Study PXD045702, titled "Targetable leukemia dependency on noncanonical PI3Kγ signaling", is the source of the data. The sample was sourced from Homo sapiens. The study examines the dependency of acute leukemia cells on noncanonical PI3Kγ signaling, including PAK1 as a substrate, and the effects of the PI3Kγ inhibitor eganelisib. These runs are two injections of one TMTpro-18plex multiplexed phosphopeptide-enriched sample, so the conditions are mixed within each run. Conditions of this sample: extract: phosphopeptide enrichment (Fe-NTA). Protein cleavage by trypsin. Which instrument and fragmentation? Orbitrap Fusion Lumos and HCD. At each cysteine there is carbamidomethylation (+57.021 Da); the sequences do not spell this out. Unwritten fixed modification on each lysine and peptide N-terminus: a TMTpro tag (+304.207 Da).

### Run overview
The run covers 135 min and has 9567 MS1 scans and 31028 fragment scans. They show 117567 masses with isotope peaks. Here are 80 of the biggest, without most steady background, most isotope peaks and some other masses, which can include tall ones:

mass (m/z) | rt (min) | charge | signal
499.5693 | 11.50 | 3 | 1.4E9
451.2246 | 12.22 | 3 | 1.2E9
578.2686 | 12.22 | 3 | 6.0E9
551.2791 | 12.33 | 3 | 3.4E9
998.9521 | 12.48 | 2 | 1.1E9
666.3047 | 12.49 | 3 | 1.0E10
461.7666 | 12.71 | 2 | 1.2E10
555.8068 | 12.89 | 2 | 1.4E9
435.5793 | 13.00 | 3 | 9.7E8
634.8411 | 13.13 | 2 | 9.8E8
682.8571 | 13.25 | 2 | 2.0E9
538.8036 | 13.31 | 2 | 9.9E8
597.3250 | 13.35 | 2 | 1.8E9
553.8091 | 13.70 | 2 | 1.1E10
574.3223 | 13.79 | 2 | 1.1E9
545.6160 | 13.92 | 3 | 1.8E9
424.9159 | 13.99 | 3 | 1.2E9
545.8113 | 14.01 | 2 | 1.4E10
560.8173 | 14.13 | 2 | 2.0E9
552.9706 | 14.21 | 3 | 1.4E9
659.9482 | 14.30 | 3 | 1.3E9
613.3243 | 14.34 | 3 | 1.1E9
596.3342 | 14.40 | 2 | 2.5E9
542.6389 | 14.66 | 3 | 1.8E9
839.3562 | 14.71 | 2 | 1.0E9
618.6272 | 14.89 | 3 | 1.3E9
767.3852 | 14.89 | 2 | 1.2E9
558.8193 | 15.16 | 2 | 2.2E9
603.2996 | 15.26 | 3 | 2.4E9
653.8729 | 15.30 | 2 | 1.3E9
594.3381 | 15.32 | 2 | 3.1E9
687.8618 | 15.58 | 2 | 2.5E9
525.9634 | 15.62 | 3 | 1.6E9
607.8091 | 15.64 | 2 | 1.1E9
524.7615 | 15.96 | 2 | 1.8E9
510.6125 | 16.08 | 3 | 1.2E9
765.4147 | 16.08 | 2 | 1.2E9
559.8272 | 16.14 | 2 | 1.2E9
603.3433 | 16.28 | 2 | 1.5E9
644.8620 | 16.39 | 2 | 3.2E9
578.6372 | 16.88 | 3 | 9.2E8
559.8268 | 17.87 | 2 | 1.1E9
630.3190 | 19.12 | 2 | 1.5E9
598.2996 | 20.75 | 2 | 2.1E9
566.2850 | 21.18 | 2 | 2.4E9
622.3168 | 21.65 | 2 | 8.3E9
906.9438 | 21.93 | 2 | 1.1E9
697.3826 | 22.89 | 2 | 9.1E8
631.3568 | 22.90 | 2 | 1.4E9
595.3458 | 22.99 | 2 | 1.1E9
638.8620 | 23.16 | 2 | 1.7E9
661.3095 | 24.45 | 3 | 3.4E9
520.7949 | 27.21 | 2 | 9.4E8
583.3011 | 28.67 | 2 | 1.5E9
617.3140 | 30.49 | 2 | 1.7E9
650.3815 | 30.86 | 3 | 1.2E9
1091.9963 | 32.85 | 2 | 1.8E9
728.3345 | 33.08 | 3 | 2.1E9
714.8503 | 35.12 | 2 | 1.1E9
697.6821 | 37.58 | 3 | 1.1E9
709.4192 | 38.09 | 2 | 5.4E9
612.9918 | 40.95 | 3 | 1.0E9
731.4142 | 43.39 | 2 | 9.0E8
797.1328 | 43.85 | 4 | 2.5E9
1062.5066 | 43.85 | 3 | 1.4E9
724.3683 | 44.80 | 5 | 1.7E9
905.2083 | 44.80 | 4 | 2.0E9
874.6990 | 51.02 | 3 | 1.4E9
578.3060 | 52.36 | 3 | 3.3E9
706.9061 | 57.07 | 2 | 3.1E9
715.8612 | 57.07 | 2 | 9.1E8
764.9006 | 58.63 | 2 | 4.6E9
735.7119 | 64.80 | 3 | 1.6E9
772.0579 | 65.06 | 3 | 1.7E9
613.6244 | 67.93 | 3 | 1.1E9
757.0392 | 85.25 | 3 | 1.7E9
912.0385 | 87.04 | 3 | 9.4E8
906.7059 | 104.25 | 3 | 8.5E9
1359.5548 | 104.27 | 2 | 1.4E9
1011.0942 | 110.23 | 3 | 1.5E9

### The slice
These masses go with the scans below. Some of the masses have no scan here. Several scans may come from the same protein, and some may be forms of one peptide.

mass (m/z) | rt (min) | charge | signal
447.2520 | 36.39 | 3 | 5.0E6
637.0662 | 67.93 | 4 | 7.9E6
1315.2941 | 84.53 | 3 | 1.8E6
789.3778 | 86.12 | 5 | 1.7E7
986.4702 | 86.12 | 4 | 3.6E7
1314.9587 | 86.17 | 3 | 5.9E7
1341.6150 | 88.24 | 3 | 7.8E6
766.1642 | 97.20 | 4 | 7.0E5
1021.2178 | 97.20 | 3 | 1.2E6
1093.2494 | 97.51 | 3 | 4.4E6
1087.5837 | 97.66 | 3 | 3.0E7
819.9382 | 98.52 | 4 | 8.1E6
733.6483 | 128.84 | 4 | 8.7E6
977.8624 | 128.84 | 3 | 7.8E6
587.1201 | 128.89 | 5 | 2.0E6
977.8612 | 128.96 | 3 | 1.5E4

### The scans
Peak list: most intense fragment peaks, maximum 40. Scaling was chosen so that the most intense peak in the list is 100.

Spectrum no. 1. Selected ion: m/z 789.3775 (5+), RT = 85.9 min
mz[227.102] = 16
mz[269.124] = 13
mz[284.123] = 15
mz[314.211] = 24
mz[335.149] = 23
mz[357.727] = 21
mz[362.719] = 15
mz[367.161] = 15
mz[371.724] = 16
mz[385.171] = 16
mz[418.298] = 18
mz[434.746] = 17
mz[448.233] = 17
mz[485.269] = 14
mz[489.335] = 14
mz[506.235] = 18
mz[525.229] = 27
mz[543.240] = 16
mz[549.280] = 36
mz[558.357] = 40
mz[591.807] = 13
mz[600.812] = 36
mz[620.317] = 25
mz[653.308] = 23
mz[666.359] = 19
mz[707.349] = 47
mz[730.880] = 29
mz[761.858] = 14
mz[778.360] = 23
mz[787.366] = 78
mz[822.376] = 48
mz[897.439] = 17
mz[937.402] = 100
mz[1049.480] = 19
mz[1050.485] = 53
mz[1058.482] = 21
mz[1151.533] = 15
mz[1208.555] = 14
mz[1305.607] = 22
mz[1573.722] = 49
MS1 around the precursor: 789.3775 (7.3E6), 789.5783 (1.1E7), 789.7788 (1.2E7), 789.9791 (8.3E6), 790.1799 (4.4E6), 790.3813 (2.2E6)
Possible identities:
  LAS[+79.9663]PSGSTSSGLEVVAPEGTSAPGGGPGTLDDSATICR: 90%
From: Transcription intermediary factor 1-beta (TRIM28, Q13263)
Labelled peaks: 937.402: y8, 787.366: y16^2, 1050.485: y9, 1573.722: y16, 822.376: y7, 707.349: y6, 558.357: b3-H3PO4, 549.280: y4, 620.317: y5, 778.360: y16-H2O^2, 335.149: y2, 653.308: y12^2, 1305.607: y12, 1058.482: y22^2, 1049.480: y22-H2O^2, 418.298: b1, 448.233: y3, 897.439: b6, 385.171: int PEGT, 543.240: int PEGTSA, 227.102: int PE, 1151.533: y10, 284.123: int PEG, 489.335: b2, 1208.555: y11, 269.124: int PGGG

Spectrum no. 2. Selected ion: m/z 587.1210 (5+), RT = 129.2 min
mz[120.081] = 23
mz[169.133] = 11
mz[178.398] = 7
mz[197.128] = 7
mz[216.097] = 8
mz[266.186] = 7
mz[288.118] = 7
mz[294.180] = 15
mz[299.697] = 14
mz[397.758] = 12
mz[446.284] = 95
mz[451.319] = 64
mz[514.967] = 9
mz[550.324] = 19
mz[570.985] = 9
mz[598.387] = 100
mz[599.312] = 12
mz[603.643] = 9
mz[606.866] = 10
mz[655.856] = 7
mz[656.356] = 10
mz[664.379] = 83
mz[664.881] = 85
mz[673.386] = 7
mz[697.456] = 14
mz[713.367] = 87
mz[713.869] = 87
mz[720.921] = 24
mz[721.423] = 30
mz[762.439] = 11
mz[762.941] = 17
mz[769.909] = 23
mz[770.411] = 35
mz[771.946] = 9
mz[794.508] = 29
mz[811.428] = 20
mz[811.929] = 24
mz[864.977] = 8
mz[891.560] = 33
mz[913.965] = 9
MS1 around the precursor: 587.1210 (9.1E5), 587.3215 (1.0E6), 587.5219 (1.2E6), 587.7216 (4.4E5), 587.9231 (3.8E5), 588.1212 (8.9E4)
Possible identities:
  VS[+79.9663]LERLDLDLTADSQPPVFK: 90%
From: Transcription intermediary factor 1-beta (TRIM28, Q13263)
Labelled peaks: 598.387: y2, 446.284: y5^2, 713.869: b9^2 iso1, 713.367: b9^2, 664.881: b9-H3PO4^2 iso1, 664.379: b9-H3PO4^2, 451.319: y1, 770.411: b10^2 iso1, 891.560: y5, 721.423: b10-H3PO4^2 iso1, 794.508: y4, 720.921: b10-H3PO4^2, 769.909: b10^2, 120.081: immonium F, 550.324: b7-H3PO4^2, 294.180: int PPV, 697.456: y3, 299.697: y2^2, 599.312: b7^2, 397.758: y4^2, 169.133: int PV-CO, 606.866: b8-H3PO4^2, 656.356: b8^2 iso1, 216.097: int SQ, 655.856: b8^2, 197.128: int PV, 288.118: int TAD

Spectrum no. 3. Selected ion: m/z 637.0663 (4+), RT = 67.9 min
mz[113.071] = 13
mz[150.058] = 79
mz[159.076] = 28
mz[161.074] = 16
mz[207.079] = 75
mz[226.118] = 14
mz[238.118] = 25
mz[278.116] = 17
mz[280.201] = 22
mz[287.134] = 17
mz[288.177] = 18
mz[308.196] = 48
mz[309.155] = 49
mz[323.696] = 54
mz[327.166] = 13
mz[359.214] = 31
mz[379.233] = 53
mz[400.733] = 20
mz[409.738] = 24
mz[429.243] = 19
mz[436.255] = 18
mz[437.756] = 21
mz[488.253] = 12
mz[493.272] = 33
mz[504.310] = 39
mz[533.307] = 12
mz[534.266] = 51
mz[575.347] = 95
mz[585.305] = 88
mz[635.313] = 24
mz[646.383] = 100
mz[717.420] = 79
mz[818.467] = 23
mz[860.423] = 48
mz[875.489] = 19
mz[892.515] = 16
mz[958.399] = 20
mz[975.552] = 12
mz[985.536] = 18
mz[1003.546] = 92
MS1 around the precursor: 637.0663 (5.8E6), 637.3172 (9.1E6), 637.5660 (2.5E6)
Possible identities:
  GAAAAATGQPGTAPAGT[+79.9663]PGAPPLAGM: 75%
  GAAAAATGQPGT[+79.9663]APAGTPGAPPLAGM: 15%
From: Transcription intermediary factor 1-beta (TRIM28, Q13263)
Labelled peaks, taking the likeliest candidate: 646.383: b5, 575.347: b4, 1003.546: b9, 585.305: y6, 150.058: y1, 717.420: b6, 207.079: y2, 379.233: int APPL, 308.196: int PPL, 504.310: b3, 159.076: int TG, 818.467: b7, 875.489: b8, 436.255: int PPLAG, 985.536: b9-H2O, 278.116: y3, 287.134: int TGQ, 226.118: int QP, 327.166: int PGTA, 975.552: a9, 488.253: y5, 533.307: int PGAPPL

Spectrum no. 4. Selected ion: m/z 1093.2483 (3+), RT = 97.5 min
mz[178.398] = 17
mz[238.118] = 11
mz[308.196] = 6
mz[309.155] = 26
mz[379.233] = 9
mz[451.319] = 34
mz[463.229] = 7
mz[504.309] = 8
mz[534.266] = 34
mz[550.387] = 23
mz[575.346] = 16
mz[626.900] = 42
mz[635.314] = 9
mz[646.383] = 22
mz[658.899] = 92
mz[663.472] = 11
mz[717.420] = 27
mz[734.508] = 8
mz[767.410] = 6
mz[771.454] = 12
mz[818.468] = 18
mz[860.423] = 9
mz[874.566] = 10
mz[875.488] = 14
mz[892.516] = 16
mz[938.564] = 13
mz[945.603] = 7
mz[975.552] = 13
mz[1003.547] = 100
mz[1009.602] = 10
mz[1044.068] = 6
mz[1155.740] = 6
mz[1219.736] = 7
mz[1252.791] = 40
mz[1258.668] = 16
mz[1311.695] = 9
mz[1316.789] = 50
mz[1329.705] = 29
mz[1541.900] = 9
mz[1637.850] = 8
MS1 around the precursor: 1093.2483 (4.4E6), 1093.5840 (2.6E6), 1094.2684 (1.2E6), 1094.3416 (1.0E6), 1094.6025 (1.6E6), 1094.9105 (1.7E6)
Possible identities:
  GAAAAATGQPGTAPAGT[+79.9663]PGAPPLAGM[+15.9949]AIVK via the M+1 peak: 99%
From: Transcription intermediary factor 1-beta (TRIM28, Q13263)
Labelled peaks: 1003.547: b9, 658.899: y10^2, 1316.789: y10, 626.900: y10-CH4SO^2, 1252.791: y10-CH4SO, 451.319: y1, 1329.705: b13, 717.420: b6, 550.387: y2, 646.383: b5, 818.468: b7, 1258.668: b12, 575.346: b4, 875.488: b8, 938.564: y6, 975.552: a9, 771.454: y13^2, 663.472: y3, 874.566: y6-CH4SO, 1009.602: y7, 1541.900: y13, 1311.695: b13-H2O, 379.233: int APPL, 504.309: b3, 734.508: y4, 1637.850: b17-H3PO4, 1219.736: y9, 945.603: y7-CH4SO, 308.196: int PPL, 1155.740: y9-CH4SO

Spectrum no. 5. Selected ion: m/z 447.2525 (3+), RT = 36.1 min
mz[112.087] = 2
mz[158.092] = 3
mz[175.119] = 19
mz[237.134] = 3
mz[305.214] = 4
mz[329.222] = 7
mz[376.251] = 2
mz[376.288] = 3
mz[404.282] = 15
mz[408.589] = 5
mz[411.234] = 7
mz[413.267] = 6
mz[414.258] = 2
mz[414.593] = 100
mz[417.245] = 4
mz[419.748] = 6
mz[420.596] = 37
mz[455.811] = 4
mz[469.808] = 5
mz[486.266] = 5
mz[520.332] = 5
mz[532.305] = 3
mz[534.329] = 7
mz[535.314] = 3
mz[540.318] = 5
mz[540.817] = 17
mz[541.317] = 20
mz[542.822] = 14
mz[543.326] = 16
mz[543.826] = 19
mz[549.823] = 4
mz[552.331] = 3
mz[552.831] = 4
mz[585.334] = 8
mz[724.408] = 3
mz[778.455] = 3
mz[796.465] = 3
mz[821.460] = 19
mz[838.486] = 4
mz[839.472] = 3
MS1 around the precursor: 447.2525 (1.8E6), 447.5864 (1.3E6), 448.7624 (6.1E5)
Possible identities:
  VPRVS[+79.9663]LER: 99%
From: Transcription intermediary factor 1-beta (TRIM28, Q13263) (or a close relative)
Labelled peaks: 414.593: precursor-H3PO4^3, 175.119: y1, 404.282: b1, 585.334: y5-H3PO4, 329.222: b3^2, 534.329: b7-H3PO4^2, 413.267: b5-H3PO4^2, 419.748: y7-H3PO4^2, 486.266: y4-H3PO4, 469.808: b6-H3PO4^2, 305.214: intact tag, 417.245: y3, 838.486: y7-H3PO4, 376.288: a1, 158.092: y1-NH3, 112.087: immonium R-NH3

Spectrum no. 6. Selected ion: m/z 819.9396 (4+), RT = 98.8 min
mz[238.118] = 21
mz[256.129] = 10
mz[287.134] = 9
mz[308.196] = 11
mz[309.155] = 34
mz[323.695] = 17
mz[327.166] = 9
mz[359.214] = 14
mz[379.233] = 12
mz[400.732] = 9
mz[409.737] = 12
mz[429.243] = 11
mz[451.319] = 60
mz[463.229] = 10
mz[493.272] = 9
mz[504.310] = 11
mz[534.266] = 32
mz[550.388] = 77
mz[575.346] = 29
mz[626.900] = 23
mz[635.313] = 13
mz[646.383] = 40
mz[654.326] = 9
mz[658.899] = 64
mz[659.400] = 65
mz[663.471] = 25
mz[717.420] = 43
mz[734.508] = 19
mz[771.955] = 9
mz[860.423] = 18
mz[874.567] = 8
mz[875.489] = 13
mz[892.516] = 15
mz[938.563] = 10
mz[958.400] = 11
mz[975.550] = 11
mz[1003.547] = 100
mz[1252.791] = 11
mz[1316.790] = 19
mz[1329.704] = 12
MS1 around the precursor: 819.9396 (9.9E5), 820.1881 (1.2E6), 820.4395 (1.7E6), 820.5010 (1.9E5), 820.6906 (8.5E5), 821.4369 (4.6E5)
Possible identities:
  GAAAAATGQPGTAPAGT[+79.9663]PGAPPLAGM[+15.9949]AIVK: 90%
From: Transcription intermediary factor 1-beta (TRIM28, Q13263)
Labelled peaks: 1003.547: b9, 550.388: y2, 659.400: y10^2 iso1, 658.899: y10^2, 451.319: y1, 717.420: b6, 646.383: b5, 575.346: b4, 663.471: y3, 626.900: y10-CH4SO^2, 238.118: int PGT-H2O, 734.508: y4, 1316.790: y10, 875.489: b8, 1329.704: b13, 379.233: int APPL, 1252.791: y10-CH4SO, 504.310: b3, 975.550: a9, 308.196: int PPL, 256.129: int PGT, 938.563: y6, 327.166: int PGTA, 287.134: int TGQ, 874.567: y6-CH4SO

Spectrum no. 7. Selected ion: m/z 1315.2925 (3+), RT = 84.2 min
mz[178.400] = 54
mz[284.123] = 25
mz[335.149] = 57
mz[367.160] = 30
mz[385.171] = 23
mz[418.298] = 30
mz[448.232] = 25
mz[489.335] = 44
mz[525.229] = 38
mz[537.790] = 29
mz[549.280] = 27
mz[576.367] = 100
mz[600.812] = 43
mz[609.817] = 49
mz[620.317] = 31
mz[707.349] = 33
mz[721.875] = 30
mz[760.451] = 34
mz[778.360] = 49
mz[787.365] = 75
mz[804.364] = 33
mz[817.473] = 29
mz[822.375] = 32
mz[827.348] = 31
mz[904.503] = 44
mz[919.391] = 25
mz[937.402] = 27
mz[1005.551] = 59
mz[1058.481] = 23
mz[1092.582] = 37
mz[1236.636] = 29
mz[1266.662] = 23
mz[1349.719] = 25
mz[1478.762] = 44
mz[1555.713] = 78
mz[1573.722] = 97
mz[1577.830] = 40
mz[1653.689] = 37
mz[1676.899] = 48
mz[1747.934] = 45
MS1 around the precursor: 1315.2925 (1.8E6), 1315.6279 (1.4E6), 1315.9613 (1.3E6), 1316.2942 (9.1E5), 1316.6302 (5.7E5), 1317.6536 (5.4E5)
Possible identities:
  LASPSGSTSSGLEVVAPEGTSAPGGGPGT[+79.9663]LDDSATICR via the M+1 peak: 75%
  LASPSGSTSSGLEVVAPEGTS[+79.9663]APGGGPGTLDDSATICR via the M+1 peak: 15%
  LASPSGSTSSGLEVVAPEGT[+79.9663]SAPGGGPGTLDDSATICR via the M+1 peak: 5%
From: Transcription intermediary factor 1-beta (TRIM28, Q13263)
Labelled peaks, taking the likeliest candidate: 576.367: b3, 1555.713: y16-H3PO4, 1005.551: b8, 335.149: y2, 778.360: y16-H3PO4^2, 1676.899: b15, 1747.934: b16, 1478.762: b13, 489.335: b2, 904.503: b7, 1577.830: b14, 1653.689: y16, 1092.582: b9, 760.451: b5, 804.364: y7-H2O, 707.349: y6, 822.375: y7, 827.348: y16^2, 620.317: y5, 418.298: b1, 1236.636: b11, 817.473: b6, 549.280: y4, 937.402: y8, 1349.719: b12, 448.232: y3, 284.123: int PEG, 919.391: y8-H2O, 385.171: int PEGT

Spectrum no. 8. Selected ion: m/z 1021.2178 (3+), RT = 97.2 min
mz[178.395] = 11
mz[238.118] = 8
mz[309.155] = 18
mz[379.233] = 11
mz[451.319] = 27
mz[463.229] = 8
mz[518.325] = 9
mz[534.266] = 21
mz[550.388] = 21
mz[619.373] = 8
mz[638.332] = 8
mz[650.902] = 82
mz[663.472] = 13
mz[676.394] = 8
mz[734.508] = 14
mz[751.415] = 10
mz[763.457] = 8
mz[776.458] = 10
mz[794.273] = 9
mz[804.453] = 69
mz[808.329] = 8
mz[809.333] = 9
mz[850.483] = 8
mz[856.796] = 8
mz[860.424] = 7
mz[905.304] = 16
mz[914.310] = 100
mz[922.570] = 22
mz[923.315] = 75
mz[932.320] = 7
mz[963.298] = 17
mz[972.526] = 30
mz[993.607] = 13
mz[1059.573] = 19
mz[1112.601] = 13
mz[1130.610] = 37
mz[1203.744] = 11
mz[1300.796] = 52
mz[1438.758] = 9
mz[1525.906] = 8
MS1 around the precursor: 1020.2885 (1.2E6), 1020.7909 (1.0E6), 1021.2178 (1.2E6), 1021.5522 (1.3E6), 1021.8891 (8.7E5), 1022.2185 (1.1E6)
Relative to scan 6, the neutral mass is about 215.10 Da lighter. The peaks in common include that scan's y1, y2, y3 and y4.
Possible identities:
  AAATGQPGTAPAGT[+79.9663]PGAPPLAGMAIVK: 99%
From: Transcription intermediary factor 1-beta (TRIM28, Q13263)
Labelled peaks: 650.902: y10^2, 804.453: b6, 1300.796: y10, 1130.610: b10, 451.319: y1, 922.570: y6, 550.388: y2, 1059.573: b9, 734.508: y4, 1112.601: b10-H2O, 993.607: y7, 663.472: y3, 379.233: int APPL, 1203.744: y9, 776.458: a6, 1438.758: b14-H3PO4, 518.325: b3, 763.457: y13^2, 1525.906: y13, 676.394: b5, 619.373: b4

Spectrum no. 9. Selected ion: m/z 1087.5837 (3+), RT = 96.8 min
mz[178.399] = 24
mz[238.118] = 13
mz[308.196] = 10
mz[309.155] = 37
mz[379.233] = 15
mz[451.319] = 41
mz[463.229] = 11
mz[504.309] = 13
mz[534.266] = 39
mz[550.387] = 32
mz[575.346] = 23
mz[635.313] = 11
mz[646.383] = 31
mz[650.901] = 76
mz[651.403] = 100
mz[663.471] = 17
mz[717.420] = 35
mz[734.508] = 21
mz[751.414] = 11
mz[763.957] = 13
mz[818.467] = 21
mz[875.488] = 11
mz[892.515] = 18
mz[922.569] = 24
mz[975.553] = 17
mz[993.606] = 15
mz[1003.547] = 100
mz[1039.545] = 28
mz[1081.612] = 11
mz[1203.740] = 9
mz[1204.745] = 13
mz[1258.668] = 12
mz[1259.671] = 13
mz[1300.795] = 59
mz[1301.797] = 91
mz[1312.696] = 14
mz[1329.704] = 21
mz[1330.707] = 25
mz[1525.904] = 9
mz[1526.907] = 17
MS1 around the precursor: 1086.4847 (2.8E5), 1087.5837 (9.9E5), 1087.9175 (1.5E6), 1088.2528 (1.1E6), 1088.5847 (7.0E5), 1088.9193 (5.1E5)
Relative to scan 6, this peptide measures about 16.00 Da lighter. Shared peaks include that scan's b6, b8, b9, b13, y1, y2, y3 and y4. Shifted by that mass, divided by the ion's charge: scan 6's y6 to 922.569, y10 to 1300.795, y10^2 to 650.901.
Possible identities:
  GAAAAATGQPGTAPAGT[+79.9663]PGAPPLAGMAIVK: 99%
From: Transcription intermediary factor 1-beta (TRIM28, Q13263)
Labelled peaks: 1003.547: b9, 651.403: y10^2 iso1, 1301.797: y10 iso1, 650.901: y10^2, 1300.795: y10, 451.319: y1, 717.420: b6, 550.387: y2, 646.383: b5, 1330.707: b13 iso1, 922.569: y6, 575.346: b4, 818.467: b7, 734.508: y4, 1329.704: b13, 663.471: y3, 1526.907: y13 iso1, 975.553: a9, 379.233: int APPL, 993.606: y7, 1259.671: b12 iso1, 504.309: b3, 1204.745: y9 iso1, 1258.668: b12, 875.488: b8, 308.196: int PPL, 1525.904: y13, 1203.740: y9

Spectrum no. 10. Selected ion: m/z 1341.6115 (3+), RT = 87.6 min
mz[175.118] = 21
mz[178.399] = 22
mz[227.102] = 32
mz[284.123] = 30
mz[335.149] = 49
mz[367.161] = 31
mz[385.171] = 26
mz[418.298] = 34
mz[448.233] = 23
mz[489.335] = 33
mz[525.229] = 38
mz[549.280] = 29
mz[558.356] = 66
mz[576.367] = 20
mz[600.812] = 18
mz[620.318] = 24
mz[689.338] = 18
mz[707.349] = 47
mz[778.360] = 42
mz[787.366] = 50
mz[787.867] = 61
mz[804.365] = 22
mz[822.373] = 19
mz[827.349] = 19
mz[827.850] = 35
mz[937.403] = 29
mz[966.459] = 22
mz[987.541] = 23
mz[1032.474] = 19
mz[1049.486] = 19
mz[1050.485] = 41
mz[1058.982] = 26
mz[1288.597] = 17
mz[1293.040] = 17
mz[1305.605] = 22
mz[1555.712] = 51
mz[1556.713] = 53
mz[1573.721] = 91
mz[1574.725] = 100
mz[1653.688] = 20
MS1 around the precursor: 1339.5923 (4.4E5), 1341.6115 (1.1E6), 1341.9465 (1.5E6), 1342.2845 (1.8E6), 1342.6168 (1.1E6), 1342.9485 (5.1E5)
Possible identities:
  LAS[+79.9663]PSGSTSSGLEVVAPEGTS[+79.9663]APGGGPGTLDDSATICR: 15%
  LAS[+79.9663]PSGSTSSGLEVVAPEGT[+79.9663]SAPGGGPGTLDDSATICR: 10%
  LAS[+79.9663]PSGSTSS[+79.9663]GLEVVAPEGTSAPGGGPGTLDDSATICR: 10%
  LASPS[+79.9663]GSTSSGLEVVAPEGTS[+79.9663]APGGGPGTLDDSATICR: 10%
From: Transcription intermediary factor 1-beta (TRIM28, Q13263), if the peptide is right
Labelled peaks, taking the likeliest candidate: 1574.725: y16 iso1, 1573.721: y16, 558.356: b3-H3PO4, 787.867: y16^2 iso1, 1556.713: y16-H2O iso1, 1555.712: y16-H2O, 787.366: y16^2, 335.149: y2, 707.349: y6, 778.360: y16-H2O^2, 1050.485: y9, 418.298: b1, 489.335: b2, 227.102: int PE, 284.123: int PEG, 937.403: y8, 549.280: y4, 385.171: int PEGT, 620.318: y5, 987.541: b8-H3PO4, 448.233: y3, 804.365: y7-H2O, 1305.605: y12, 966.459: b7-H2O, 175.118: y1, 1049.486: y22-H3PO4^2, 822.373: y7, 1032.474: y9-H2O, 689.338: y6-H2O

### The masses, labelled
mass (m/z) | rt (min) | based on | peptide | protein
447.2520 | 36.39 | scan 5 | VPRVS[+79.9663]LER | TRIM28 (or a close relative)
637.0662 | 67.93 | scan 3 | GAAAAATGQPGTAPAGT[+79.9663]PGAPPLAGM (site uncertain) | TRIM28
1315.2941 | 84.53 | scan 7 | LASPSGSTSSGLEVVAPEGTSAPGGGPGT[+79.9663]LDDSATICR via the M+1 peak (site uncertain) | TRIM28
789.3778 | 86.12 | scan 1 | LAS[+79.9663]PSGSTSSGLEVVAPEGTSAPGGGPGTLDDSATICR | TRIM28
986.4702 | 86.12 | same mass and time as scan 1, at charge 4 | LAS[+79.9663]PSGSTSSGLEVVAPEGTSAPGGGPGTLDDSATICR | TRIM28
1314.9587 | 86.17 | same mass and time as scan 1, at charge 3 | LAS[+79.9663]PSGSTSSGLEVVAPEGTSAPGGGPGTLDDSATICR | TRIM28
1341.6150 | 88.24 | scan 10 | LAS[+79.9663]PSGSTSSGLEVVAPEGTS[+79.9663]APGGGPGTLDDSATICR (only a guess) | TRIM28, if the peptide is right
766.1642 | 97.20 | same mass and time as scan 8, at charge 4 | AAATGQPGTAPAGT[+79.9663]PGAPPLAGMAIVK | TRIM28
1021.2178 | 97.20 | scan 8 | AAATGQPGTAPAGT[+79.9663]PGAPPLAGMAIVK | TRIM28
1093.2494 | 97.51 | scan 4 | GAAAAATGQPGTAPAGT[+79.9663]PGAPPLAGM[+15.9949]AIVK via the M+1 peak | TRIM28
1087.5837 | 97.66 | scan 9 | GAAAAATGQPGTAPAGT[+79.9663]PGAPPLAGMAIVK | TRIM28
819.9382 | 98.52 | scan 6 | GAAAAATGQPGTAPAGT[+79.9663]PGAPPLAGM[+15.9949]AIVK | TRIM28
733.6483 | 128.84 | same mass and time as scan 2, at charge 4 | VS[+79.9663]LERLDLDLTADSQPPVFK | TRIM28
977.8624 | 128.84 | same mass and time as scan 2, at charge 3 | VS[+79.9663]LERLDLDLTADSQPPVFK | TRIM28
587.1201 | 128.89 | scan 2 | VS[+79.9663]LERLDLDLTADSQPPVFK | TRIM28
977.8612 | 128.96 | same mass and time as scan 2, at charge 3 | VS[+79.9663]LERLDLDLTADSQPPVFK | TRIM28

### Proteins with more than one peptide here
- Scans 1, 2, 3, 4, 5, 6, 7, 8 and 9: 6 peptides of Transcription intermediary factor 1-beta (TRIM28, Q13263). These scans cover residues 485-507, 525-554 and 592-629 of its 835 residues. 1 of the peptides could also come from a close relative. Scan 10 may belong here too.